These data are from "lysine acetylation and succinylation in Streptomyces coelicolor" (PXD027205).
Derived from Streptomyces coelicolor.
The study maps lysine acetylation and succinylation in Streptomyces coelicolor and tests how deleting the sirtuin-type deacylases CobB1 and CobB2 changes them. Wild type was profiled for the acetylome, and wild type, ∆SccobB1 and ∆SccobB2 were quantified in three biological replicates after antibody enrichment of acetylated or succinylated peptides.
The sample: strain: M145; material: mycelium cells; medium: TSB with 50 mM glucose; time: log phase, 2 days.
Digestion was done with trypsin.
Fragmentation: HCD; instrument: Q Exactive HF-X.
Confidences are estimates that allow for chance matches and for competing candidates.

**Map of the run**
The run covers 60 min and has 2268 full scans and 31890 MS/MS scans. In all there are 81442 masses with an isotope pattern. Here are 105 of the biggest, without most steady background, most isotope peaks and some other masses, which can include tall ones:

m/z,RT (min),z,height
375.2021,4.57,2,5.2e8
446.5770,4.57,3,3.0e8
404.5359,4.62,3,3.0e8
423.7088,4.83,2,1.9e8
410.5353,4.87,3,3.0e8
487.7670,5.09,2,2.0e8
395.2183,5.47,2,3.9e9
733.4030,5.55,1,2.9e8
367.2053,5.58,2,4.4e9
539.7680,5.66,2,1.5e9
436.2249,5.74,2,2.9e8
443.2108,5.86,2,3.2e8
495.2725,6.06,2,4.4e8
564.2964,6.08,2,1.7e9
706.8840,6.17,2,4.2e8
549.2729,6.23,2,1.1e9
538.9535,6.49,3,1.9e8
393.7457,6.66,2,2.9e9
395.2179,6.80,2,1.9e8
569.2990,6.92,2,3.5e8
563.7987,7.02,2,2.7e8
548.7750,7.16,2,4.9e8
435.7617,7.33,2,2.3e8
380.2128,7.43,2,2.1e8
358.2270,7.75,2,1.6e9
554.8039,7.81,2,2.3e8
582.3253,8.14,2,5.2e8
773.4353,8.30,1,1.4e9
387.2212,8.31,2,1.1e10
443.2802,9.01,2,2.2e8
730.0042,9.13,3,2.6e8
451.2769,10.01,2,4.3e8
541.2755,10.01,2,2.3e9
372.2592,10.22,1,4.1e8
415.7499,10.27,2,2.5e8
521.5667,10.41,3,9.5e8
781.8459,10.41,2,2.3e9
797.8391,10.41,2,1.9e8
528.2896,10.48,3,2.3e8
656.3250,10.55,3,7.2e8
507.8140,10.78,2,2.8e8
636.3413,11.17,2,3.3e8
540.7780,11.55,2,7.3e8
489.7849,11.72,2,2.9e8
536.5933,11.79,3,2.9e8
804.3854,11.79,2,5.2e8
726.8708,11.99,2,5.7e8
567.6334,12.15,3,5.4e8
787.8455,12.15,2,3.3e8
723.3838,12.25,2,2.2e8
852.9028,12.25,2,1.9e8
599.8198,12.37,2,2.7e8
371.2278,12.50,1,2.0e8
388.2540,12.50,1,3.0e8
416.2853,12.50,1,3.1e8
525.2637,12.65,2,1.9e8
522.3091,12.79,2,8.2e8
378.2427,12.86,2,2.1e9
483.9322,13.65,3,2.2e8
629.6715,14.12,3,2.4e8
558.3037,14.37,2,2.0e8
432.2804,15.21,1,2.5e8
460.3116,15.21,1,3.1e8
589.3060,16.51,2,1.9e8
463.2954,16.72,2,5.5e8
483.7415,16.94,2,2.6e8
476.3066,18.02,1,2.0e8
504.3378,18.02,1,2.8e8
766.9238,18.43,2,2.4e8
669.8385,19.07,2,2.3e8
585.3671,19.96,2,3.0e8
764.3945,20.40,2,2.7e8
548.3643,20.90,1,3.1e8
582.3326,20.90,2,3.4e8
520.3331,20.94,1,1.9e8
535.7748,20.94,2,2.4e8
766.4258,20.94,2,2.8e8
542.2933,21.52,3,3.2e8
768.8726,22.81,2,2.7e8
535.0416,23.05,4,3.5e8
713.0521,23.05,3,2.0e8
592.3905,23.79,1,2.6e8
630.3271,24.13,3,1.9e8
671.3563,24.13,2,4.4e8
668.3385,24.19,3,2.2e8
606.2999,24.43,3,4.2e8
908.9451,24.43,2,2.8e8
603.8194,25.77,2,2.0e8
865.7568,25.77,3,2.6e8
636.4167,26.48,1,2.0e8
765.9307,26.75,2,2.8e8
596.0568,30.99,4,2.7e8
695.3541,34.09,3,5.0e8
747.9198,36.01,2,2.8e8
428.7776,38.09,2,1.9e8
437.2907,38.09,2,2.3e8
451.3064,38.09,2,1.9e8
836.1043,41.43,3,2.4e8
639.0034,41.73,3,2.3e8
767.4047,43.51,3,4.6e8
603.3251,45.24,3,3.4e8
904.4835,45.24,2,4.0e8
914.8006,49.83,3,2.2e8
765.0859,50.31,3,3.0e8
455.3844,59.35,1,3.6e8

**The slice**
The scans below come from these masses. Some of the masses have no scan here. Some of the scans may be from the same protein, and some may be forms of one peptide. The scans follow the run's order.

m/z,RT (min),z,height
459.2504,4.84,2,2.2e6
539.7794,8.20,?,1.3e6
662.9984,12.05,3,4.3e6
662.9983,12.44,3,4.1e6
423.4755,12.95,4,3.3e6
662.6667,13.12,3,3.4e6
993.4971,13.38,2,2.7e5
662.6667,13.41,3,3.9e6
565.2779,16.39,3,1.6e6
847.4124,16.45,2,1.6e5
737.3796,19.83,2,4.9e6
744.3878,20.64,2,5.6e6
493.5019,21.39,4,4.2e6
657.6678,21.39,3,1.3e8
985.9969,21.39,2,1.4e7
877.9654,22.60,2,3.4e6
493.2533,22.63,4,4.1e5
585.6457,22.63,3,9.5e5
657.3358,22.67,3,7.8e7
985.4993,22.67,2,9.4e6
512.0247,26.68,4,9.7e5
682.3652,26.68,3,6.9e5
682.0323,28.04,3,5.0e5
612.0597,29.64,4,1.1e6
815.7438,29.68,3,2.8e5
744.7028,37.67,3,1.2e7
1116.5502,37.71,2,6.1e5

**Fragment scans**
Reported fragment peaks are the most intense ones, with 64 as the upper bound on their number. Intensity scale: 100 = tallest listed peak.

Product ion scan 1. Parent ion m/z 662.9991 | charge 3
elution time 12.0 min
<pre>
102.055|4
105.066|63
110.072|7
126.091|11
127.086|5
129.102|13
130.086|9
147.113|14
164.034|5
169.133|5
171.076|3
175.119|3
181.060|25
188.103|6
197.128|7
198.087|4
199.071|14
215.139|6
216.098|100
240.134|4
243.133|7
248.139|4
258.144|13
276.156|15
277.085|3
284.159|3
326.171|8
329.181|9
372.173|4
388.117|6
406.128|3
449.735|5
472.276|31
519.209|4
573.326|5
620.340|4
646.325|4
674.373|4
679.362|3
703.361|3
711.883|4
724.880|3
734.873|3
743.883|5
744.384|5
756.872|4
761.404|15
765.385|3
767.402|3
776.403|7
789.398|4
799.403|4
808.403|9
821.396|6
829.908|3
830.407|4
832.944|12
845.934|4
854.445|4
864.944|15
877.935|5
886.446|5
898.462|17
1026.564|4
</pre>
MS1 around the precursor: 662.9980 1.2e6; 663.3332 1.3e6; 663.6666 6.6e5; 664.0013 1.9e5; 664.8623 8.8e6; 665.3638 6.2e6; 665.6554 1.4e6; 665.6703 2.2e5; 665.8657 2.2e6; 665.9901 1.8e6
Fragment matches: none made
Proposed peptide: unknown

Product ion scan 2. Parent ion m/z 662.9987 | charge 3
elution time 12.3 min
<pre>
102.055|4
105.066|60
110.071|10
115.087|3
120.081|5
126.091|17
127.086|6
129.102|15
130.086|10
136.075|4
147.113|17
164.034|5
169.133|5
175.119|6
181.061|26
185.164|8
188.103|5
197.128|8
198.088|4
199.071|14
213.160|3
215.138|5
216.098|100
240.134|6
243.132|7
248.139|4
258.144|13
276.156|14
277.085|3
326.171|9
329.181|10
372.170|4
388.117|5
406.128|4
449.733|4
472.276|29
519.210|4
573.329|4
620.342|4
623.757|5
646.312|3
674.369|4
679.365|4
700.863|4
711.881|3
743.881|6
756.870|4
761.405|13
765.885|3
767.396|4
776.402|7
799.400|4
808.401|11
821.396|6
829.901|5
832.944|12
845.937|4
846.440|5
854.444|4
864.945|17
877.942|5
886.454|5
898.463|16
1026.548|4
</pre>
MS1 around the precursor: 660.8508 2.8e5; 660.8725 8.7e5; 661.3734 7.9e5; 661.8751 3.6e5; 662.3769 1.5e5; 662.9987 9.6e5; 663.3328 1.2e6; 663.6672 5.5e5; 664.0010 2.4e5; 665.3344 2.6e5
Fragment matches: none made
Proposed peptide: unknown

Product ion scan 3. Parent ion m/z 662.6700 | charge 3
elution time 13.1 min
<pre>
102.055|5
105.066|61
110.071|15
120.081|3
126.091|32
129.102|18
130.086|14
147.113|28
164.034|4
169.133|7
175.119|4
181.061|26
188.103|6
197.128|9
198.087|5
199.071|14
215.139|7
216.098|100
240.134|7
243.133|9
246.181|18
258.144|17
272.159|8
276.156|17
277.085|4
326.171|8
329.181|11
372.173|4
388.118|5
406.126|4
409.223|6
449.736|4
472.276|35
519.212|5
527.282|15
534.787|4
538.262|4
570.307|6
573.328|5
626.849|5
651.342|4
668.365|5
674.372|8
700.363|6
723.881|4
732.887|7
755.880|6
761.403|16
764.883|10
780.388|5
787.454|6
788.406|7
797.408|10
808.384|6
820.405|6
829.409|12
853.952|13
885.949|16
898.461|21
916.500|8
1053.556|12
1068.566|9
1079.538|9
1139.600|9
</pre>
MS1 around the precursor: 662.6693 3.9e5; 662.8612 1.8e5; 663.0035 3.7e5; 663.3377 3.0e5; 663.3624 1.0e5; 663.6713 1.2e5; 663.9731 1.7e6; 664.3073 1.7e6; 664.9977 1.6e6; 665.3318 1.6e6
Fragment matches:
- y1 +K, 147.11
- y2 +E, 276.16
- y4 +PV, 472.28
- y5 +T, 573.33
- y6 +T, 674.37
- y7 +S, 761.40
- y8 +H, 898.46
- y8^2+, 449.74
- y9 +K[+42.0106], 1068.57
- y9^2+, 534.79
- y10 +A, 1139.60
- y10^2+, 570.31
- y11^2+ +L, 626.85
- y12^2+ +M[+15.9949], 700.36
- y13^2+ +E, 764.88
- y14^2+ +E, 829.41
- y15^2+ +L, 885.95
- b2 +SQ, 216.10
- b3 +L, 329.18
- y1-H2O, 129.10
- y1-NH3, 130.09
- y2-H2O, 258.14
- y12-CH4SO^2+, 668.37
- y13-CH4SO^2+, 732.89
- y13-H2O^2+, 755.88
- y14-CH4SO^2+, 797.41
- y14-H2O^2+, 820.41
- y15-CH4SO^2+, 853.95
- b2-H2O, 198.09
- b2-NH3, 199.07
- a2, 188.10
- PV-CO internal, 169.13
- PV internal, 197.13
- LE-CO internal, 215.14
- LE internal, 243.13
- EM[+15.9949] internal, 277.09
- PVE internal, 326.17
- LEE internal, 372.17
- EEM[+15.9949]-H2O internal, 388.12
- EEM[+15.9949] internal, 406.13
- LEEM[+15.9949] internal, 519.21
- imm. E, 102.06
- imm. H, 110.07
- imm. K(ac)-NH3, 126.09
Proposed peptide: SQLEEM[+15.9949]LAK[+42.0106]HSTTPVEK - high, 99%
Protein: ATP-dependent Clp protease proteolytic subunit 2 (clpP2, Q9ZH58)

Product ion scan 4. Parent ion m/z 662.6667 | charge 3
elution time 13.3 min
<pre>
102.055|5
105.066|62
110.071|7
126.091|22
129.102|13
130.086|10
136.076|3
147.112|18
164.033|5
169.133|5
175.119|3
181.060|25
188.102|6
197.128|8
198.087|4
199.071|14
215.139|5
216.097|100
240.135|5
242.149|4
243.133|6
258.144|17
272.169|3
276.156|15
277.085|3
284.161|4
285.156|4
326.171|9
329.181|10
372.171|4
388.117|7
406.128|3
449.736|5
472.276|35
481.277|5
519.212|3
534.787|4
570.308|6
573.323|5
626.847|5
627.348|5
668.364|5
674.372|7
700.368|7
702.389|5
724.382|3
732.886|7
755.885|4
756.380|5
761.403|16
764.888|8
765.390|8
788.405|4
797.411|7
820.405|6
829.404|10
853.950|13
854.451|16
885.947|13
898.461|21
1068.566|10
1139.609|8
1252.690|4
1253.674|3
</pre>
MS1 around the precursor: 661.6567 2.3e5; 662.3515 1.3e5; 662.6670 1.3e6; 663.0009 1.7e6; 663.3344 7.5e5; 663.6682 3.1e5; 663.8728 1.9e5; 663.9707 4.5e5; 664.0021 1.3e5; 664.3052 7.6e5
Same precursor as scan 3 and at about the same time. Recurring here: scan 3's y9^2+, y10, y10^2+, y11^2+, y12^2+, y13^2+, y14^2+ and y15^2+.
Fragment matches:
- y1 +K, 147.11
- y2 +E, 276.16
- y4 +PV, 472.28
- y5 +T, 573.32
- y6 +T, 674.37
- y7 +S, 761.40
- y8 +H, 898.46
- y8^2+, 449.74
- y9 +K[+42.0106], 1068.57
- y9^2+, 534.79
- y10 +A, 1139.61
- y10^2+, 570.31
- y11 +L, 1252.69
- y11^2+, 626.85
- y12^2+ +M[+15.9949], 700.37
- y13^2+ +E, 764.89
- y14^2+ +E, 829.40
- y15^2+ +L, 885.95
- b2 +SQ, 216.10
- b3 +L, 329.18
- y1-H2O, 129.10
- y1-NH3, 130.09
- y2-H2O, 258.14
- y12-CH4SO^2+, 668.36
- y13-CH4SO^2+, 732.89
- y13-H2O^2+, 755.89
- y13-NH3^2+, 756.38
- y14-CH4SO^2+, 797.41
- y14-H2O^2+, 820.41
- y15-CH4SO^2+, 853.95
- b2-H2O, 198.09
- b2-NH3, 199.07
- a2, 188.10
- PV-CO internal, 169.13
- PV internal, 197.13
- LE-CO internal, 215.14
- QL internal, 242.15
- LE internal, 243.13
- EM[+15.9949] internal, 277.09
- PVE internal, 326.17
- EEM[+15.9949]-H2O internal, 388.12
- EEM[+15.9949] internal, 406.13
- LEEM[+15.9949] internal, 519.21
- imm. E, 102.06
- imm. H, 110.07
- imm. K(ac)-NH3, 126.09
- y11^2+ isotope, 627.35
- y13^2+ isotope, 765.39
- y15-CH4SO^2+ isotope, 854.45
Proposed peptide: SQLEEM[+15.9949]LAK[+42.0106]HSTTPVEK - high, 99%
Protein: ATP-dependent Clp protease proteolytic subunit 2 (clpP2, Q9ZH58)

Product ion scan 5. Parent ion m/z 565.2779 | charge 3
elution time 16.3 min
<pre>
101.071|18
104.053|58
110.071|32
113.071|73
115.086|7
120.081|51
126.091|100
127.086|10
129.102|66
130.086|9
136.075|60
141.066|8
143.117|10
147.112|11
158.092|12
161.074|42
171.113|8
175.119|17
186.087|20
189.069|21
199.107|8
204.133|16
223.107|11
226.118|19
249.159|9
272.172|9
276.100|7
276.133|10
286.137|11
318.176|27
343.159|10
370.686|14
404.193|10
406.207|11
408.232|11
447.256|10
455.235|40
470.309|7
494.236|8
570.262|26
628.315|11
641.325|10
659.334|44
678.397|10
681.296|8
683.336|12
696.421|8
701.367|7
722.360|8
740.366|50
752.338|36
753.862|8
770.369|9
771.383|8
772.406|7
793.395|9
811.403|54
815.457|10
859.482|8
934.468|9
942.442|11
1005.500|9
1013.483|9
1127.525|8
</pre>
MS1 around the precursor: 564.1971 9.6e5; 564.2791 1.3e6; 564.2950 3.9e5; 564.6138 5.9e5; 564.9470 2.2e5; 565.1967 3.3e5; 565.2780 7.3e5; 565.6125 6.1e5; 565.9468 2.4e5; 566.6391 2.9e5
Fragment matches:
- y1 +K, 147.11
- y2 +G, 204.13
- y4 +KD, 447.26
- y6 +PD, 659.33
- y8 +FQ, 934.47
- y9 +A, 1005.50
- b2 +DK[+42.0106], 286.14
- b3 +G, 343.16
- y1-H2O, 129.10
- y1-NH3, 130.09
- y6-H2O, 641.33
- y7-NH3, 770.37
- imm. Q, 101.07
- imm. F, 120.08
- imm. K(ac)-NH3, 126.09
- imm. K(ac), 143.12
Proposed peptide: DK[+42.0106]GAGAFAFQPDKDGK - fairly high, 95%
Protein: Secreted protein (SCO2321, Q9KXJ9)

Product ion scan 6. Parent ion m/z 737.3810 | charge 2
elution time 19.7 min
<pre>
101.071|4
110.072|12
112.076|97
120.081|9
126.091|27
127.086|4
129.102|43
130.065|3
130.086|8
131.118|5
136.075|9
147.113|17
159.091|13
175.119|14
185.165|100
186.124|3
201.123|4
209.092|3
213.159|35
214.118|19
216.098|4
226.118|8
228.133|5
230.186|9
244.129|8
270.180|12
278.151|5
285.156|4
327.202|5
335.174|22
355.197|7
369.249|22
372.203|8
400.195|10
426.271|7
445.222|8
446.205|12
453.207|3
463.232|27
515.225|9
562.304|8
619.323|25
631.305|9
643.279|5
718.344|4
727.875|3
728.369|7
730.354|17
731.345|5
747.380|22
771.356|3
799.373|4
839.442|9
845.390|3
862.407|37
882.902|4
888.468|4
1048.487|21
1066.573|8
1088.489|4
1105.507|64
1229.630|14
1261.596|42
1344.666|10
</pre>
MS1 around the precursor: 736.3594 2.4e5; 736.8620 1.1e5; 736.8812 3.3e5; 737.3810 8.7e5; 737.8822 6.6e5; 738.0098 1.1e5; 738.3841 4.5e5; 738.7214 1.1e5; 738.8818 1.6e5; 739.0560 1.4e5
Fragment matches:
- y1 +K, 147.11
- y2 +M, 278.15
- y3 +G, 335.17
- y4 +Q, 463.23
- y5 +V, 562.30
- y6 +G, 619.32
- y7 +Q, 747.38
- y8 +D, 862.41
- y9 +W, 1048.49
- y10 +G, 1105.51
- y11 +K[+27.9949], 1261.60
- y11^2+, 631.31
- b2 +VI, 213.16
- b3 +K[+27.9949], 369.25
- b4 +G, 426.27
- y1-H2O, 129.10
- y1-NH3, 130.09
- y4-H2O, 445.22
- y4-NH3, 446.21
- y7-NH3, 730.35
- y10-NH3, 1088.49
- a2, 185.17
- p-H2O^2+, 728.37
- K[+27.9949]G-CO internal, 186.12
- K[+27.9949]G internal, 214.12
- VQ internal, 228.13
- IK[+27.9949] internal, 270.18
- QGV internal, 285.16
- IK[+27.9949]G internal, 327.20
- K[+27.9949]GW internal, 400.20
- K[+27.9949]GWD internal, 515.23
- imm. Q, 101.07
- imm. W, 159.09
Proposed peptide: VIK[+27.9949]GWDQGVQGMK - fairly high, 90%
Protein: Peptidyl-prolyl cis-trans isomerase (fkbP, Q9RJ63)

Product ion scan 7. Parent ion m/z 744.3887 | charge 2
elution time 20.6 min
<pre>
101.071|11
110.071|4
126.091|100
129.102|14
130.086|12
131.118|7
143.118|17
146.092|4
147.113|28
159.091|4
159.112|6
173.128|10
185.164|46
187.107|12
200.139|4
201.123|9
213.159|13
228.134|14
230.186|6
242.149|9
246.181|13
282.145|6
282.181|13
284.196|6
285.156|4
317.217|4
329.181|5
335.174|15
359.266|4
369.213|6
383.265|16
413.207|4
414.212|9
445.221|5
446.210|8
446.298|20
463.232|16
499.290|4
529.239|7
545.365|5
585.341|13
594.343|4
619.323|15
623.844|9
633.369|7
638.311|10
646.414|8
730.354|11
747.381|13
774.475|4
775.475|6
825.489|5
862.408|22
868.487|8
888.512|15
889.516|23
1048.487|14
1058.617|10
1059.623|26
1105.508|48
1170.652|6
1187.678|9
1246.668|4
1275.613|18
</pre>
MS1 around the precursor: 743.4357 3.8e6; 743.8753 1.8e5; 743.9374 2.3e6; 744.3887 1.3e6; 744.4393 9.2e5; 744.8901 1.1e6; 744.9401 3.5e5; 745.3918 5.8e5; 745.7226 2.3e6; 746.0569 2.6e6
Against scan 6, this peptide measures about 14.02 Da heavier. Shared peaks include scan 6's y1, y3, y4, y6, y7, y8, y9 and y10. Shifted by that mass, divided by the ion's charge: scan 6's b3 to 383.27, y11 to 1275.61, y11^2+ to 638.31.
Fragment matches:
- y1 +K, 147.11
- y3 +GM, 335.17
- y4 +Q, 463.23
- y6 +GV, 619.32
- y7 +Q, 747.38
- y8 +D, 862.41
- y9 +W, 1048.49
- y10 +G, 1105.51
- y11 +K[+42.0106], 1275.61
- y11^2+, 638.31
- b2 +VI, 213.16
- b3 +K[+42.0106], 383.27
- y1-H2O, 129.10
- y1-NH3, 130.09
- y4-H2O, 445.22
- y4-NH3, 446.21
- y7-NH3, 730.35
- a2, 185.16
- QGV internal, 285.16
- K[+42.0106]GW internal, 414.21
- K[+42.0106]GWD internal, 529.24
- imm. Q, 101.07
- imm. K(ac)-NH3, 126.09
- imm. K(ac), 143.12
- imm. W, 159.09
Proposed peptide: VIK[+42.0106]GWDQGVQGMK - high, 99%
Protein: Peptidyl-prolyl cis-trans isomerase (fkbP, Q9RJ63)

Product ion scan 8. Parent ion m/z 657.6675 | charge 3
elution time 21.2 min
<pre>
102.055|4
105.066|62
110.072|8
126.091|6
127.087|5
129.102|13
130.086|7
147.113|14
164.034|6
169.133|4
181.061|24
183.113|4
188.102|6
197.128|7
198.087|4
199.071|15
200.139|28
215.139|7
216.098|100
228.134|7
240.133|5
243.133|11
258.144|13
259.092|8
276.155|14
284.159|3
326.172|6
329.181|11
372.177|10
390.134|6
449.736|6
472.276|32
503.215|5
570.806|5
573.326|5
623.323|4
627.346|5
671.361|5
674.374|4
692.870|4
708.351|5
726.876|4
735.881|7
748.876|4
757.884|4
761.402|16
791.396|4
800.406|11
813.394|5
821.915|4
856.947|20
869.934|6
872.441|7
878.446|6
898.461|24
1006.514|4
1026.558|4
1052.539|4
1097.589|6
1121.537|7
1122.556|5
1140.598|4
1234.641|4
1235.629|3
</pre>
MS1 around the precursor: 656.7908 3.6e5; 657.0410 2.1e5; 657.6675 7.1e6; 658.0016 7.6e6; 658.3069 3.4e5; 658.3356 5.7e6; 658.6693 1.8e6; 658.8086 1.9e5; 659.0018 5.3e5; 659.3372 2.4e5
Relative to scan 4, the neutral mass is about 15.00 Da lighter. Recurring here: that scan's y1, y2, y4, y5, y6, y7, y8 and y8^2+. Moved by the same mass, divided by the ion's charge: that scan's y12^2+ to 692.87, y14^2+ to 821.92, y15^2+ to 878.45.
Fragment matches:
- y1 +K, 147.11
- y2 +E, 276.16
- y4 +PV, 472.28
- y5 +T, 573.33
- y6 +T, 674.37
- y7 +S, 761.40
- y8 +H, 898.46
- y8^2+, 449.74
- y10 +AK[+43.0058], 1140.60
- y10^2+, 570.81
- y11^2+ +L, 627.35
- y12^2+ +M, 692.87
- y14^2+ +EE, 821.92
- y15^2+ +L, 878.45
- b2 +SQ, 216.10
- b3 +L, 329.18
- y1-H2O, 129.10
- y1-NH3, 130.09
- y2-H2O, 258.14
- y9-NH3, 1052.54
- y13-NH3^2+, 748.88
- y15-NH3^2+, 869.93
- b2-H2O, 198.09
- b2-NH3, 199.07
- a2, 188.10
- PV-CO internal, 169.13
- PV internal, 197.13
- LE-CO internal, 215.14
- LE internal, 243.13
- EE internal, 259.09
- PVE internal, 326.17
- LEE internal, 372.18
- EEM internal, 390.13
- LEEM internal, 503.22
- imm. E, 102.06
- imm. H, 110.07
Proposed peptide: SQLEEMLAK[+43.0058]HSTTPVEK - medium, 80%; or something else - very low, 20%
Protein: ATP-dependent Clp protease proteolytic subunit 2 (clpP2, Q9ZH58), if the peptide is right

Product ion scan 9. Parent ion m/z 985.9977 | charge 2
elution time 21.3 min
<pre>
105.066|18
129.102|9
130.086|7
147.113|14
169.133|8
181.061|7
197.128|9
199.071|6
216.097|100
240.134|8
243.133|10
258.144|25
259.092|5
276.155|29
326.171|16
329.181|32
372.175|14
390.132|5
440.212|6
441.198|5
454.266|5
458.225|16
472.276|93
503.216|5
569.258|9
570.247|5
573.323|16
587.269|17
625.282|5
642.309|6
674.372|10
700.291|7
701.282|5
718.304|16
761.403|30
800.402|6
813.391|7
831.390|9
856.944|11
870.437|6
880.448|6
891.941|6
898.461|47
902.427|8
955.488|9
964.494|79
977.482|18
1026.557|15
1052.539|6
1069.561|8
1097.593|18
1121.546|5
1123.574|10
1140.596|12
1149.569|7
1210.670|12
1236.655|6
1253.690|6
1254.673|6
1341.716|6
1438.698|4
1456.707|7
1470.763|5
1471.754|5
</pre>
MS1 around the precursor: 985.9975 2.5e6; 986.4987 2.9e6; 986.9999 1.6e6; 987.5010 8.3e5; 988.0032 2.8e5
Relative to scan 4, the neutral mass is about 15.00 Da lighter. The peaks in common include scan 4's b3, y1, y2, y4, y5, y6, y7 and y8.
Fragment matches:
- y1 +K, 147.11
- y2 +E, 276.16
- y4 +PV, 472.28
- y5 +T, 573.32
- y6 +T, 674.37
- y7 +S, 761.40
- y8 +H, 898.46
- y9 +K[+43.0058], 1069.56
- y10 +A, 1140.60
- y11 +L, 1253.69
- b2 +SQ, 216.10
- b3 +L, 329.18
- b4 +E, 458.23
- b5 +E, 587.27
- b6 +M, 718.30
- b7 +L, 831.39
- b8 +A, 902.43
- y1-H2O, 129.10
- y1-NH3, 130.09
- y2-H2O, 258.14
- y4-H2O, 454.27
- y8-H2O, 880.45
- y9-NH3, 1052.54
- y10-NH3, 1123.57
- y11-NH3, 1236.66
- b2-NH3, 199.07
- b4-H2O, 440.21
- b4-NH3, 441.20
- b5-H2O, 569.26
- b6-H2O, 700.29
- b6-NH3, 701.28
- p-NH3^2+, 977.48
- PV-CO internal, 169.13
- PV internal, 197.13
- LE internal, 243.13
- EE internal, 259.09
- PVE internal, 326.17
- LEE internal, 372.18
- EEM internal, 390.13
- LEEM internal, 503.22
Proposed peptide: SQLEEMLAK[+43.0058]HSTTPVEK - fairly high, 90%
Protein: ATP-dependent Clp protease proteolytic subunit 2 (clpP2, Q9ZH58)

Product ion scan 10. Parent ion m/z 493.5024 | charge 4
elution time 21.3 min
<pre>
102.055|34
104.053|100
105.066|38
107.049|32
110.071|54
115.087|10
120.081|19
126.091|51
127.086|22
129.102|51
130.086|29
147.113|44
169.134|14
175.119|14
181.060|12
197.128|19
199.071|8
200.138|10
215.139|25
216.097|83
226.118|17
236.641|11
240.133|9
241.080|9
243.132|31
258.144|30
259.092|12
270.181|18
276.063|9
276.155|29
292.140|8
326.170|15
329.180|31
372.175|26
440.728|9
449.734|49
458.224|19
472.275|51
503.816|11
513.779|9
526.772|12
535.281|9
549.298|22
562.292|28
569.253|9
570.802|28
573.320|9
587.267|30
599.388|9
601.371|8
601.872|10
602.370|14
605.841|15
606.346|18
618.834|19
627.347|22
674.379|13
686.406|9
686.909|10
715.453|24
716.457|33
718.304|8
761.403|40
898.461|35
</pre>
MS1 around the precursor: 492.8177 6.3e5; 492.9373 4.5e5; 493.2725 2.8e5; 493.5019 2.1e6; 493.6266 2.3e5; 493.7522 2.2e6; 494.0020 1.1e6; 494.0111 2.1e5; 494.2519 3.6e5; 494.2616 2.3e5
Same neutral mass as scan 9, at another charge and at about the same time. Recurring here: scan 9's b5, b6, y1, y2, y4, y5, y7 and y8.
Fragment matches:
- y1 +K, 147.11
- y2 +E, 276.16
- y4 +PV, 472.28
- y4^2+, 236.64
- y5 +T, 573.32
- y7 +ST, 761.40
- y8 +H, 898.46
- y8^2+, 449.73
- y9^2+ +K[+43.0058], 535.28
- y10^2+ +A, 570.80
- y11^2+ +L, 627.35
- b2 +SQ, 216.10
- b3 +L, 329.18
- b4 +E, 458.22
- b5 +E, 587.27
- b6 +M, 718.30
- y1-H2O, 129.10
- y1-NH3, 130.09
- y2-H2O, 258.14
- y8-H2O^2+, 440.73
- y9-NH3^2+, 526.77
- y10-NH3^2+, 562.29
- y11-NH3^2+, 618.83
- b2-NH3, 199.07
- b5-H2O, 569.25
- PV-CO internal, 169.13
- PV internal, 197.13
- LE-CO internal, 215.14
- EE-H2O internal, 241.08
- LE internal, 243.13
- EE internal, 259.09
- PVE internal, 326.17
- LEE internal, 372.18
- imm. E, 102.06
- imm. M, 104.05
- imm. H, 110.07
Proposed peptide: SQLEEMLAK[+43.0058]HSTTPVEK - fairly high, 90%
Protein: ATP-dependent Clp protease proteolytic subunit 2 (clpP2, Q9ZH58)

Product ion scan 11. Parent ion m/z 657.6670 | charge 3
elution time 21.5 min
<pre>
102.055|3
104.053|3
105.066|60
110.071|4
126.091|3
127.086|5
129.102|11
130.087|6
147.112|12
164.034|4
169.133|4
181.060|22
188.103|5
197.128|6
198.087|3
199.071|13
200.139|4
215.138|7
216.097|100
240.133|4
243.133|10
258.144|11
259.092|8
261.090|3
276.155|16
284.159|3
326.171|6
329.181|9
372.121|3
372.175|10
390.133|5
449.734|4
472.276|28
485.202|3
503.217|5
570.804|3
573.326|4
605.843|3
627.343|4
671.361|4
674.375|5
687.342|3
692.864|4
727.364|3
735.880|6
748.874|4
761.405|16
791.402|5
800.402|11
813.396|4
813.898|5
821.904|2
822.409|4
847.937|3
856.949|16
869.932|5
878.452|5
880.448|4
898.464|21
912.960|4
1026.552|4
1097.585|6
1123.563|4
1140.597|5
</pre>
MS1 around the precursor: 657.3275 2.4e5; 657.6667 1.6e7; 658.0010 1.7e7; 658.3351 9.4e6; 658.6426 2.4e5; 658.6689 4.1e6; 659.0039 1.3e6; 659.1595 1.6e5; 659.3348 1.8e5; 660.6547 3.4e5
Same neutral mass as scan 10, in a different charge state and at about the same time. Recurring here: scan 10's y2, y4, y5, y7, y8, y8^2+, y10^2+ and y11^2+.
Fragment matches:
- y1 +K, 147.11
- y2 +E, 276.16
- y4 +PV, 472.28
- y5 +T, 573.33
- y6 +T, 674.38
- y7 +S, 761.41
- y8 +H, 898.46
- y8^2+, 449.73
- y10 +AK[+43.0058], 1140.60
- y10^2+, 570.80
- y11^2+ +L, 627.34
- y12^2+ +M, 692.86
- y14^2+ +EE, 821.90
- y15^2+ +L, 878.45
- b2 +SQ, 216.10
- b3 +L, 329.18
- y1-H2O, 129.10
- y1-NH3, 130.09
- y2-H2O, 258.14
- y8-H2O, 880.45
- y10-NH3, 1123.56
- y13-NH3^2+, 748.87
- y15-NH3^2+, 869.93
- b2-H2O, 198.09
- b2-NH3, 199.07
- a2, 188.10
- PV-CO internal, 169.13
- PV internal, 197.13
- LE-CO internal, 215.14
- LE internal, 243.13
- EE internal, 259.09
- EM internal, 261.09
- PVE internal, 326.17
- EEM-H2O internal, 372.12
- LEE internal, 372.18
- EEM internal, 390.13
- LEEM internal, 503.22
- imm. E, 102.06
- imm. M, 104.05
- imm. H, 110.07
- y14^2+ isotope, 822.41
Proposed peptide: SQLEEMLAK[+43.0058]HSTTPVEK - fairly high, 85%; or something else - very low, 15%
Protein: ATP-dependent Clp protease proteolytic subunit 2 (clpP2, Q9ZH58)

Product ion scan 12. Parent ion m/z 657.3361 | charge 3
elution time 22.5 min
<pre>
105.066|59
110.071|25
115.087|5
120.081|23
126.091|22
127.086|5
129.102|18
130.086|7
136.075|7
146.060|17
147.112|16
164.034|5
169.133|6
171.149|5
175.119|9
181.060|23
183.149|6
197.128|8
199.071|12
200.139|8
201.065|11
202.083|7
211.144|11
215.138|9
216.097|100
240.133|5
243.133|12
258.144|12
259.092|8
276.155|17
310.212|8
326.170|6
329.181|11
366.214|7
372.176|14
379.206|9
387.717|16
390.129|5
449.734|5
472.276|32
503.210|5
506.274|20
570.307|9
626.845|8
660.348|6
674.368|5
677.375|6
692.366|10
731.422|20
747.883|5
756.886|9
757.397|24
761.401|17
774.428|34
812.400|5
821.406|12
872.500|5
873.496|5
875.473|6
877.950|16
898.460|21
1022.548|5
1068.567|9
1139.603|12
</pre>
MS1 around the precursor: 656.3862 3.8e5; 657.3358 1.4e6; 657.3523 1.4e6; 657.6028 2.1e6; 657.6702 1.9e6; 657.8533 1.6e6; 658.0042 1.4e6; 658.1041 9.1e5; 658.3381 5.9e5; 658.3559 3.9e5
Compared with scan 4, the neutral mass is about 15.99 Da lighter. Recurring here: that scan's y6, y7, y8, y8^2+, y9, y10, y10^2+ and y11^2+. Moved by the same mass, divided by the ion's charge: scan 4's y12^2+ to 692.37, y13^2+ to 756.89, y14^2+ to 821.41, y15^2+ to 877.95.
Fragment matches:
- y1 +K, 147.11
- y2 +E, 276.16
- y4 +PV, 472.28
- y6 +TT, 674.37
- y7 +S, 761.40
- y8 +H, 898.46
- y8^2+, 449.73
- y9 +K[+42.0106], 1068.57
- y10 +A, 1139.60
- y10^2+, 570.31
- y11^2+ +L, 626.85
- y12^2+ +M, 692.37
- y13^2+ +E, 756.89
- y14^2+ +E, 821.41
- y15^2+ +L, 877.95
- b2 +SQ, 216.10
- b3 +L, 329.18
- y1-H2O, 129.10
- y1-NH3, 130.09
- y2-H2O, 258.14
- y13-H2O^2+, 747.88
- y14-H2O^2+, 812.40
- b2-NH3, 199.07
- PV-CO internal, 169.13
- PV internal, 197.13
- LE-CO internal, 215.14
- LE internal, 243.13
- EE internal, 259.09
- PVE internal, 326.17
- LEE internal, 372.18
- AK[+42.0106]H internal, 379.21
- EEM internal, 390.13
- imm. H, 110.07
- imm. K(ac)-NH3, 126.09
Proposed peptide: SQLEEMLAK[+42.0106]HSTTPVEK - high, 99%
Protein: ATP-dependent Clp protease proteolytic subunit 2 (clpP2, Q9ZH58)

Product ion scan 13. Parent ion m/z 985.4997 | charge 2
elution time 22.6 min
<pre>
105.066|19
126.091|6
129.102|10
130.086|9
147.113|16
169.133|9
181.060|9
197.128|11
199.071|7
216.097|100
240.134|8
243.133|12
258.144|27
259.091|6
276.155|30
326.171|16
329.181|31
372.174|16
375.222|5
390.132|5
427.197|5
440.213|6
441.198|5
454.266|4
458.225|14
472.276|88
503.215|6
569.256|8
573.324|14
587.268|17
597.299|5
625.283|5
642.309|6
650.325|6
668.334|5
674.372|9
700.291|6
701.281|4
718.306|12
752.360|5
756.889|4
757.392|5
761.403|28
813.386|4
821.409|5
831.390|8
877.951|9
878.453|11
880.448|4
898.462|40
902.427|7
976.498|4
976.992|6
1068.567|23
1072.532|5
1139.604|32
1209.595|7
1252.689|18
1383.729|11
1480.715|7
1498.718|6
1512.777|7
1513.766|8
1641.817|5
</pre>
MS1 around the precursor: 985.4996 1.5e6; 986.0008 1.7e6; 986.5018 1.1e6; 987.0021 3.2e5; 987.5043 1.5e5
Same neutral mass as scan 12, at another charge and at about the same time. The peaks in common include scan 12's y6, y7, y8, y9, y10, y13^2+, y14^2+ and y15^2+.
Fragment matches:
- y1 +K, 147.11
- y2 +E, 276.16
- y3 +V, 375.22
- y4 +P, 472.28
- y5 +T, 573.32
- y6 +T, 674.37
- y7 +S, 761.40
- y8 +H, 898.46
- y9 +K[+42.0106], 1068.57
- y10 +A, 1139.60
- y11 +L, 1252.69
- y12 +M, 1383.73
- y13 +E, 1512.78
- y13^2+, 756.89
- y14 +E, 1641.82
- y14^2+, 821.41
- y15^2+ +L, 877.95
- b2 +SQ, 216.10
- b3 +L, 329.18
- b4 +E, 458.23
- b5 +E, 587.27
- b6 +M, 718.31
- b7 +L, 831.39
- b8 +A, 902.43
- b9 +K[+42.0106], 1072.53
- b10 +H, 1209.60
- b13 +STT, 1498.72
- y1-H2O, 129.10
- y1-NH3, 130.09
- y2-H2O, 258.14
- y4-H2O, 454.27
- y8-H2O, 880.45
- b2-NH3, 199.07
- b4-H2O, 440.21
- b4-NH3, 441.20
- b5-H2O, 569.26
- b6-H2O, 700.29
- b6-NH3, 701.28
- b7-H2O, 813.39
- b13-H2O, 1480.72
- p-H2O^2+, 976.50
- p-NH3^2+, 976.99
- PV-CO internal, 169.13
- PV internal, 197.13
- LE internal, 243.13
- EE internal, 259.09
- PVE internal, 326.17
- LEE internal, 372.17
- EEM internal, 390.13
- HSTT internal, 427.20
- LEEM internal, 503.22
- imm. K(ac)-NH3, 126.09
- y13^2+ isotope, 757.39
- y15^2+ isotope, 878.45
Proposed peptide: SQLEEMLAK[+42.0106]HSTTPVEK - high, 99%
Protein: ATP-dependent Clp protease proteolytic subunit 2 (clpP2, Q9ZH58)

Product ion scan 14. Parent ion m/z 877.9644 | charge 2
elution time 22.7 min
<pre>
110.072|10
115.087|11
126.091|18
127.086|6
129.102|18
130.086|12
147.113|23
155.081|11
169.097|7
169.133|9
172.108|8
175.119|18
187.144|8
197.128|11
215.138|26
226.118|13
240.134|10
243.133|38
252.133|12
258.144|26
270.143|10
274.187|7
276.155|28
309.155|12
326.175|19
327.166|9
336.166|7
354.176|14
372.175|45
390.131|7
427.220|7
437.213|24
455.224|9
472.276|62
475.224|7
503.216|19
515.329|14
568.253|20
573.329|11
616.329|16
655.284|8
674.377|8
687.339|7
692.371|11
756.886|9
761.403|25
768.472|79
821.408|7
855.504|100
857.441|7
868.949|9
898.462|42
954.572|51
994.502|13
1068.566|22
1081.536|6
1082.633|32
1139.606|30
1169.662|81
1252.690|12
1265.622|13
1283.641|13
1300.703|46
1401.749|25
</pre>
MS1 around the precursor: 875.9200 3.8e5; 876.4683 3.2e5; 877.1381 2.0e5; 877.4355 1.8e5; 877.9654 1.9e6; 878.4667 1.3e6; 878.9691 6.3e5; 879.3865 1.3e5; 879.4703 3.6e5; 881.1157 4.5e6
Relative to scan 13, this peptide measures about 215.07 Da lighter. The peaks in common include that scan's y6, y7, y8, y9, y10, y11, y13^2+ and y14^2+. Shifted by that mass: that scan's b13 to 1283.64 (b11 here).
Fragment matches:
- y1 +K, 147.11
- y2 +E, 276.16
- y4 +PV, 472.28
- y5 +T, 573.33
- y6 +T, 674.38
- y7 +S, 761.40
- y8 +H, 898.46
- y9 +K[+42.0106], 1068.57
- y10 +A, 1139.61
- y11 +L, 1252.69
- y12^2+ +M, 692.37
- y13^2+ +E, 756.89
- y14^2+ +E, 821.41
- b2 +LE, 243.13
- b3 +E, 372.18
- b4 +M, 503.22
- b6 +LA, 687.34
- b7 +K[+42.0106], 857.44
- b8 +H, 994.50
- b9 +S, 1081.54
- b11 +TT, 1283.64
- y1-H2O, 129.10
- y1-NH3, 130.09
- y2-H2O, 258.14
- b11-H2O, 1265.62
- a2, 215.14
- a4, 475.22
- p-H2O^2+, 868.95
- PV-CO internal, 169.13
- PV internal, 197.13
- EEM internal, 390.13
- TPVE internal, 427.22
- imm. H, 110.07
- imm. K(ac)-NH3, 126.09
Proposed peptide: LEEMLAK[+42.0106]HSTTPVEK - fairly high, 90%
Protein: ATP-dependent Clp protease proteolytic subunit 2 (clpP2, Q9ZH58)

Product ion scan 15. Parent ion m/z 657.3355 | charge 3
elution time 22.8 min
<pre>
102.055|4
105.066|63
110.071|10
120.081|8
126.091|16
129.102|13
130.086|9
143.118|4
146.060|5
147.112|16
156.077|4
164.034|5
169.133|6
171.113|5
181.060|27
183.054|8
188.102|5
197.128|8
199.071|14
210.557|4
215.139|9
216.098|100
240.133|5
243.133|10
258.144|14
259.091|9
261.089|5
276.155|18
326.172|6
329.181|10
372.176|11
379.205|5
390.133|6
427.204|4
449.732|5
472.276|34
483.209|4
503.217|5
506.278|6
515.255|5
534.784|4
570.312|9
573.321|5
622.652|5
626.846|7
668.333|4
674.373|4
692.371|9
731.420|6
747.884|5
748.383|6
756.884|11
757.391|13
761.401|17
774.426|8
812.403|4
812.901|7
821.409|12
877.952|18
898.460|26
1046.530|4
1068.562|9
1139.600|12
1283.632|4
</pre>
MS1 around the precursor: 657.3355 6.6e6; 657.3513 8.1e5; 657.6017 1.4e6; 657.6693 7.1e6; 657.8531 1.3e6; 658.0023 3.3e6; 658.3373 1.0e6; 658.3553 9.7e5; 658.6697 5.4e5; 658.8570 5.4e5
The same neutral mass as scan 13, at another charge and at about the same time. Shared peaks include scan 13's y6, y7, y8, y9, y10, y13^2+, y14^2+ and y15^2+.
Fragment matches:
- y1 +K, 147.11
- y2 +E, 276.16
- y4 +PV, 472.28
- y5 +T, 573.32
- y6 +T, 674.37
- y7 +S, 761.40
- y8 +H, 898.46
- y8^2+, 449.73
- y9 +K[+42.0106], 1068.56
- y9^2+, 534.78
- y10 +A, 1139.60
- y10^2+, 570.31
- y11^2+ +L, 626.85
- y12^2+ +M, 692.37
- y13^2+ +E, 756.88
- y14^2+ +E, 821.41
- y15^2+ +L, 877.95
- b2 +SQ, 216.10
- b3 +L, 329.18
- y1-H2O, 129.10
- y1-NH3, 130.09
- y2-H2O, 258.14
- y13-H2O^2+, 747.88
- y13-NH3^2+, 748.38
- y14-H2O^2+, 812.40
- y14-NH3^2+, 812.90
- b2-NH3, 199.07
- a2, 188.10
- PV-CO internal, 169.13
- PV internal, 197.13
- LE-CO internal, 215.14
- LE internal, 243.13
- EE internal, 259.09
- EM internal, 261.09
- PVE internal, 326.17
- LEE internal, 372.18
- AK[+42.0106]H internal, 379.21
- EEM internal, 390.13
- LEEM internal, 503.22
- imm. E, 102.06
- imm. H, 110.07
- imm. K(ac)-NH3, 126.09
- imm. K(ac), 143.12
- y13^2+ isotope, 757.39
Proposed peptide: SQLEEMLAK[+42.0106]HSTTPVEK - high, 99%
Protein: ATP-dependent Clp protease proteolytic subunit 2 (clpP2, Q9ZH58)

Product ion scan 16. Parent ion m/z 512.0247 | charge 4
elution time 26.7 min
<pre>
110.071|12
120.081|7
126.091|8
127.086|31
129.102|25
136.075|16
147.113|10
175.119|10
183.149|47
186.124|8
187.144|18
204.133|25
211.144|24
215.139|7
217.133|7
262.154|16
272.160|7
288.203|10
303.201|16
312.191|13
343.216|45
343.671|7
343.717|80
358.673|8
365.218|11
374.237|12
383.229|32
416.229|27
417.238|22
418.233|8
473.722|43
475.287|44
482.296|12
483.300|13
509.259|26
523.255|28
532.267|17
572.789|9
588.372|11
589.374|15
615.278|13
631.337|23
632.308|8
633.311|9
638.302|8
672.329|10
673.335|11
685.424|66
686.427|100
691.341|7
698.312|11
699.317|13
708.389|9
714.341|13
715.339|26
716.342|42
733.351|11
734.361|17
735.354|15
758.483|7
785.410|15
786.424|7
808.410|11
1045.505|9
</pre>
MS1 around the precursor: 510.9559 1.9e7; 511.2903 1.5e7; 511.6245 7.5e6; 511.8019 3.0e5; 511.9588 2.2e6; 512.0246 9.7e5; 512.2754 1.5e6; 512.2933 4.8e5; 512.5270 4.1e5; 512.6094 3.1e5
Fragment matches:
- y1 +R, 175.12
- y2 +I, 288.20
- y5 +VDE, 631.34
- b5, 532.27
- b9^2+, 473.72
- b10 +V, 1045.51
- b10^2+, 523.26
- b11^2+ +V, 572.79
- imm. H, 110.07
- imm. K(ac)-NH3, 126.09
Proposed peptide: HSVAHEIDGVVVK[+42.0106]VDEIR with an M+1 precursor - medium, 75%; or something else - very low, 25%
Protein: DNA ligase 1 (ligA1, Q9Z585), if the peptide is right

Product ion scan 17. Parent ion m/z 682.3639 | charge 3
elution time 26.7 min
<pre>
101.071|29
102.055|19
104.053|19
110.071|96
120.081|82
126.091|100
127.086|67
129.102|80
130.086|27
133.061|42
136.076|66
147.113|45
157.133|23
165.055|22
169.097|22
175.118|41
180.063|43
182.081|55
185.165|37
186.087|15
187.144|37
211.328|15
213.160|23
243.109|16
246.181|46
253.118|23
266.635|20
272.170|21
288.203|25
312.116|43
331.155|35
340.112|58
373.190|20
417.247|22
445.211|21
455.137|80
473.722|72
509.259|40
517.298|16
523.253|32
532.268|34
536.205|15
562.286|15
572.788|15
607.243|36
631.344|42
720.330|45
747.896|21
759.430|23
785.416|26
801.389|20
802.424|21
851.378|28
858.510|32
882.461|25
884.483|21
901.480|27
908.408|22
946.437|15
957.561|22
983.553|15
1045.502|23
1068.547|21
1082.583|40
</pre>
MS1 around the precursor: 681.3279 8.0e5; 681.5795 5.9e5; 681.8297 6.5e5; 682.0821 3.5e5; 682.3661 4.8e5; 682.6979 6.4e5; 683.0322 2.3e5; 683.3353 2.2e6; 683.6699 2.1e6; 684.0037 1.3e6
Fragment matches:
- y1 +R, 175.12
- y2 +I, 288.20
- y3 +E, 417.25
- y5 +VD, 631.34
- b5, 532.27
- b5^2+, 266.64
- b6^2+ +E, 331.16
- b8^2+ +ID, 445.21
- b9 +G, 946.44
- b9^2+, 473.72
- b10 +V, 1045.50
- b10^2+, 523.25
- b11^2+ +V, 572.79
- y16-H2O^2+, 901.48
- b14-H2O^2+, 747.90
- imm. E, 102.06
- imm. H, 110.07
- imm. K(ac)-NH3, 126.09
Proposed peptide: HSVAHEIDGVVVK[+42.0106]VDEIR with an M+1 precursor - high, 99%
Protein: DNA ligase 1 (ligA1, Q9Z585)

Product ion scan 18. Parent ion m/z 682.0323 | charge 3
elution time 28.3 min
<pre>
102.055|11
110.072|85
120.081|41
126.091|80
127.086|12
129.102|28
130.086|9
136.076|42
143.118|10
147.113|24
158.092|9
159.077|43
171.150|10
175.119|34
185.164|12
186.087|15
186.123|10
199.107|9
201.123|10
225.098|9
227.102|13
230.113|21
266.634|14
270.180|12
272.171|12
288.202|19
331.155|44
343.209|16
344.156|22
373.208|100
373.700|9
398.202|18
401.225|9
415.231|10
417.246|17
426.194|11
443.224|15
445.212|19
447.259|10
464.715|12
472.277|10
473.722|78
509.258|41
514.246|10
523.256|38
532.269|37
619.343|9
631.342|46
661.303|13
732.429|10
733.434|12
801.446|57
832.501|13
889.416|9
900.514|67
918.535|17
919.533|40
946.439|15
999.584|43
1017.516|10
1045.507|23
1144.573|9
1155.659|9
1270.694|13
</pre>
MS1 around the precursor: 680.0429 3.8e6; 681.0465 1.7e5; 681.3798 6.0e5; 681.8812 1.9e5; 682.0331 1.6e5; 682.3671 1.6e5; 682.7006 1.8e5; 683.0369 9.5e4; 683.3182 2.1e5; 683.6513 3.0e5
Fragment matches:
- y1 +R, 175.12
- y2 +I, 288.20
- y3 +E, 417.25
- y5 +VD, 631.34
- y6 +K[+42.0106], 801.45
- y6^2+, 401.23
- y7 +V, 900.51
- y8 +V, 999.58
- y10 +GV, 1155.66
- y11 +D, 1270.69
- b2 +HS, 225.10
- b5 +VAH, 532.27
- b5^2+, 266.63
- b6 +E, 661.30
- b6^2+, 331.16
- b8 +ID, 889.42
- b8^2+, 445.21
- b9 +G, 946.44
- b9^2+, 473.72
- b10 +V, 1045.51
- b10^2+, 523.26
- b11 +V, 1144.57
- y1-NH3, 158.09
- b5-H2O, 514.25
- b9-H2O^2+, 464.72
- a10, 1017.52
- VK[+42.0106] internal, 270.18
- imm. E, 102.06
- imm. H, 110.07
- imm. K(ac)-NH3, 126.09
- imm. K(ac), 143.12
Proposed peptide: HSVAHEIDGVVVK[+42.0106]VDEIR - high, 99%
Protein: DNA ligase 1 (ligA1, Q9Z585)
Likely also present: TGANVSVIFVPEK (2+), giving y1 147.11, b2 159.08, b3 230.11, b4 344.16, y3 373.21, b5 443.22, y4 472.28, y5 619.34, y6 732.43, y8 918.54

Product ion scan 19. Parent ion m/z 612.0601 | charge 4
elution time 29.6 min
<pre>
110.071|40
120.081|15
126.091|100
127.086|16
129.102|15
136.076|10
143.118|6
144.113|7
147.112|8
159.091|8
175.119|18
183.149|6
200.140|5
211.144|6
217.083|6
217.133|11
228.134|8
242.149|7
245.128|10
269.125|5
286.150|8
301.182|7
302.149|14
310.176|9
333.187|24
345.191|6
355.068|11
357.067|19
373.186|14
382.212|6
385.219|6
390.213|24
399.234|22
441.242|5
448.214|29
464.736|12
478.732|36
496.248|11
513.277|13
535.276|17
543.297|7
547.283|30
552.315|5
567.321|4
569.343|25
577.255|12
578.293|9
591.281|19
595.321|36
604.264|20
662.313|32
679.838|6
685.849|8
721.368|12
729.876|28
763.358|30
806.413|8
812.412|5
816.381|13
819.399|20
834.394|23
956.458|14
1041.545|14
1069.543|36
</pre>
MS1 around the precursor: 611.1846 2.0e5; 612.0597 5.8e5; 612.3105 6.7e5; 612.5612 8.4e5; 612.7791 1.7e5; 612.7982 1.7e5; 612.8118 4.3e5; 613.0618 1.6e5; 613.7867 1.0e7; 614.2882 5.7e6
Fragment matches:
- y1 +R, 175.12
- y3 +SA, 333.19
- y4 +D, 448.21
- y5 +V, 547.28
- y6 +D, 662.31
- y7 +T, 763.36
- y8 +A, 834.39
- b7, 819.40
- b8 +H, 956.46
- b8^2+, 478.73
- b9 +I, 1069.54
- b9^2+, 535.28
- b12^2+ +PFG, 685.85
- b13^2+ +A, 721.37
- b14^2+ +K[+42.0106], 806.41
- y8-H2O, 816.38
- y13-H2O^2+, 679.84
- b5-H2O^2+, 286.15
- a9, 1041.55
- IP-CO internal, 183.15
- IP internal, 211.14
- TD internal, 217.08
- PF-CO internal, 217.13
- AK[+42.0106] internal, 242.15
- PF internal, 245.13
- PFG internal, 302.15
- PFGA internal, 373.19
- imm. H, 110.07
- imm. F, 120.08
- imm. K(ac)-NH3, 126.09
- imm. K(ac), 143.12
Proposed peptide: GRDFITEHIPFGAK[+42.0106]ATDVDSAR - high, 99%
Protein: Acetyltransferase (SCO5503, Q9Z576)

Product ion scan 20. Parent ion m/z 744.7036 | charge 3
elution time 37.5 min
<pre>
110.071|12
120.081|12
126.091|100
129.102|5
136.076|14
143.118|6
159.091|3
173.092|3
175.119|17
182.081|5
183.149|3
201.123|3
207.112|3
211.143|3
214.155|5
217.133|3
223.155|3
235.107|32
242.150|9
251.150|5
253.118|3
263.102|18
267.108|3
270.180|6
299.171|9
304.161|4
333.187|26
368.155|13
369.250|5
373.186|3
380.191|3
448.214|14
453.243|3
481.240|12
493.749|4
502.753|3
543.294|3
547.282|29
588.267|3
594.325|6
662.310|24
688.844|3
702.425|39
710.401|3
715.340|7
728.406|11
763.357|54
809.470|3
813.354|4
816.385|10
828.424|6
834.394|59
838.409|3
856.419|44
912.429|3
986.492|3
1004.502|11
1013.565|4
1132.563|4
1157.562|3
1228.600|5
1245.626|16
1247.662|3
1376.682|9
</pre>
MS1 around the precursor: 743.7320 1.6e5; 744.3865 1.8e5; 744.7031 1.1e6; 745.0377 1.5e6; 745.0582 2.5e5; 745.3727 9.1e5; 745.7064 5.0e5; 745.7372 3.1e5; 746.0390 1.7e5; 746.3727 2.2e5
Relative to scan 19, this peptide measures about 213.12 Da lighter. Recurring here: scan 19's y1, y3, y4, y5, y6, y7 and y8. Shifted by that mass: scan 19's b9 to 856.42 (b7 here).
Fragment matches:
- y1 +R, 175.12
- y3 +SA, 333.19
- y4 +D, 448.21
- y5 +V, 547.28
- y6 +D, 662.31
- y7 +T, 763.36
- y8 +A, 834.39
- y9 +K[+42.0106], 1004.50
- y9^2+, 502.75
- y11 +GA, 1132.56
- y13 +PF, 1376.68
- y13^2+, 688.84
- b2 +DF, 263.10
- b7, 856.42
- b10 +PFG, 1157.56
- b11 +A, 1228.60
- y8-H2O, 816.39
- y9-H2O, 986.49
- y9-H2O^2+, 493.75
- b5-H2O, 588.27
- b7-H2O, 838.41
- a2, 235.11
- a7, 828.42
- AT internal, 173.09
- IP-CO internal, 183.15
- IP internal, 211.14
- AK[+42.0106]-CO internal, 214.16
- HI-CO internal, 223.16
- AK[+42.0106] internal, 242.15
- HI internal, 251.15
- EH internal, 267.11
- GAK[+42.0106] internal, 299.17
- TEH internal, 368.16
- PFGA internal, 373.19
- EHI internal, 380.19
- ITEH internal, 481.24
- PFGAK[+42.0106] internal, 543.29
- imm. H, 110.07
- imm. F, 120.08
- imm. K(ac)-NH3, 126.09
- imm. K(ac), 143.12
Proposed peptide: DFITEHIPFGAK[+42.0106]ATDVDSAR - high, 99%
Protein: Acetyltransferase (SCO5503, Q9Z576)

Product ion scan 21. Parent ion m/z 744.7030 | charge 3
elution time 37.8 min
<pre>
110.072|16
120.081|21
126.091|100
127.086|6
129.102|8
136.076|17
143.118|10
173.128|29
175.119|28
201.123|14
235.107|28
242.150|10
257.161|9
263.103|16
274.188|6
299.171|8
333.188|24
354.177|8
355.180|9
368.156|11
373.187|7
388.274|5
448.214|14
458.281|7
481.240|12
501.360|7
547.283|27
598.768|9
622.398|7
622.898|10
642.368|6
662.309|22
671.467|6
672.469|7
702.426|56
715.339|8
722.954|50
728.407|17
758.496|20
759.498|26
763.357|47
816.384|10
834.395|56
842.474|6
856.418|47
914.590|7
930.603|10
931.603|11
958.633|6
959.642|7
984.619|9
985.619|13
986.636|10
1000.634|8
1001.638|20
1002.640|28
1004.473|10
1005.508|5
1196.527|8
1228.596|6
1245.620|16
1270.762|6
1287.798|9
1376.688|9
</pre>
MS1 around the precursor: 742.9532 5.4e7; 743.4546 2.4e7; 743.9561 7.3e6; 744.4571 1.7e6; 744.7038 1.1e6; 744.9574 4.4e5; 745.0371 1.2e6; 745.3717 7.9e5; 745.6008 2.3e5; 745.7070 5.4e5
The same precursor as scan 20 and at about the same time. Recurring here: scan 20's y1, y3, y4, y5, y6, y7, y8 and y13.
Fragment matches:
- y1 +R, 175.12
- y3 +SA, 333.19
- y4 +D, 448.21
- y5 +V, 547.28
- y6 +D, 662.31
- y7 +T, 763.36
- y8 +A, 834.40
- y13, 1376.69
- b2 +DF, 263.10
- b7, 856.42
- b11, 1228.60
- y8-H2O, 816.38
- a2, 235.11
- GAK[+42.0106] internal, 299.17
- TEH internal, 368.16
- PFGA internal, 373.19
- ITEH internal, 481.24
- imm. H, 110.07
- imm. F, 120.08
- imm. K(ac)-NH3, 126.09
- imm. K(ac), 143.12
Proposed peptide: DFITEHIPFGAK[+42.0106]ATDVDSAR - high, 99%
Protein: Acetyltransferase (SCO5503, Q9Z576)

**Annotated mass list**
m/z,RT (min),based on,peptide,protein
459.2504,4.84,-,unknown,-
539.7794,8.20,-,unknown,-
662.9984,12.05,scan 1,unknown,-
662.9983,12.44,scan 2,unknown,-
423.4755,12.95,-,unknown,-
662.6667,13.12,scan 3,SQLEEM[+15.9949]LAK[+42.0106]HSTTPVEK,clpP2
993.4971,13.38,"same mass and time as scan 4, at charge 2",SQLEEM[+15.9949]LAK[+42.0106]HSTTPVEK,clpP2
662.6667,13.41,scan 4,SQLEEM[+15.9949]LAK[+42.0106]HSTTPVEK,clpP2
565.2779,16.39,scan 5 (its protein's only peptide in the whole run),DK[+42.0106]GAGAFAFQPDKDGK,Secreted protein (Q9KXJ9) (rests on one peptide)
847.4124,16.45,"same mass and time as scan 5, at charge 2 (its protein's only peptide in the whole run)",DK[+42.0106]GAGAFAFQPDKDGK,Secreted protein (Q9KXJ9) (rests on one peptide)
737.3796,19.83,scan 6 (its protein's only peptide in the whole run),VIK[+27.9949]GWDQGVQGMK,fkbP (rests on one peptide)
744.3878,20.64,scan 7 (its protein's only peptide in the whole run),VIK[+42.0106]GWDQGVQGMK,fkbP (rests on one peptide)
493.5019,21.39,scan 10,SQLEEMLAK[+43.0058]HSTTPVEK,clpP2
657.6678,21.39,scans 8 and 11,SQLEEMLAK[+43.0058]HSTTPVEK,clpP2
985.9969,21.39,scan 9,SQLEEMLAK[+43.0058]HSTTPVEK,clpP2
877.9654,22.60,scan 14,LEEMLAK[+42.0106]HSTTPVEK,clpP2
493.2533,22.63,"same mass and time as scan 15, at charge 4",SQLEEMLAK[+42.0106]HSTTPVEK,clpP2
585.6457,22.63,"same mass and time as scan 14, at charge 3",LEEMLAK[+42.0106]HSTTPVEK,clpP2
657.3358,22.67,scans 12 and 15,SQLEEMLAK[+42.0106]HSTTPVEK,clpP2
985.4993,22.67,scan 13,SQLEEMLAK[+42.0106]HSTTPVEK,clpP2
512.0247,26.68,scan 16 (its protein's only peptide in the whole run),HSVAHEIDGVVVK[+42.0106]VDEIR with an M+1 precursor (uncertain),"ligA1, if the peptide is right (rests on one peptide)"
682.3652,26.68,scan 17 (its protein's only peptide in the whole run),HSVAHEIDGVVVK[+42.0106]VDEIR with an M+1 precursor,ligA1 (rests on one peptide)
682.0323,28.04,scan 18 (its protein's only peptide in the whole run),HSVAHEIDGVVVK[+42.0106]VDEIR,ligA1 (rests on one peptide)
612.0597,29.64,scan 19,GRDFITEHIPFGAK[+42.0106]ATDVDSAR,Acetyltransferase (Q9Z576)
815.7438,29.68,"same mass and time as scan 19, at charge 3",GRDFITEHIPFGAK[+42.0106]ATDVDSAR,Acetyltransferase (Q9Z576)
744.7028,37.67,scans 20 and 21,DFITEHIPFGAK[+42.0106]ATDVDSAR,Acetyltransferase (Q9Z576)
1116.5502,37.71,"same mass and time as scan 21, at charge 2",DFITEHIPFGAK[+42.0106]ATDVDSAR,Acetyltransferase (Q9Z576)

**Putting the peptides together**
- Scans 3, 4, 9, 10, 11, 12, 13, 14 and 15: 2 peptides of ATP-dependent Clp protease proteolytic subunit 2 (clpP2, Q9ZH58). These scans cover residues 165-181 of its 218 residues. Scan 8 may belong here too.
- Scans 19, 20 and 21: 2 peptides of Acetyltransferase (SCO5503, Q9Z576). These scans cover residues 31-52 of its 194 residues.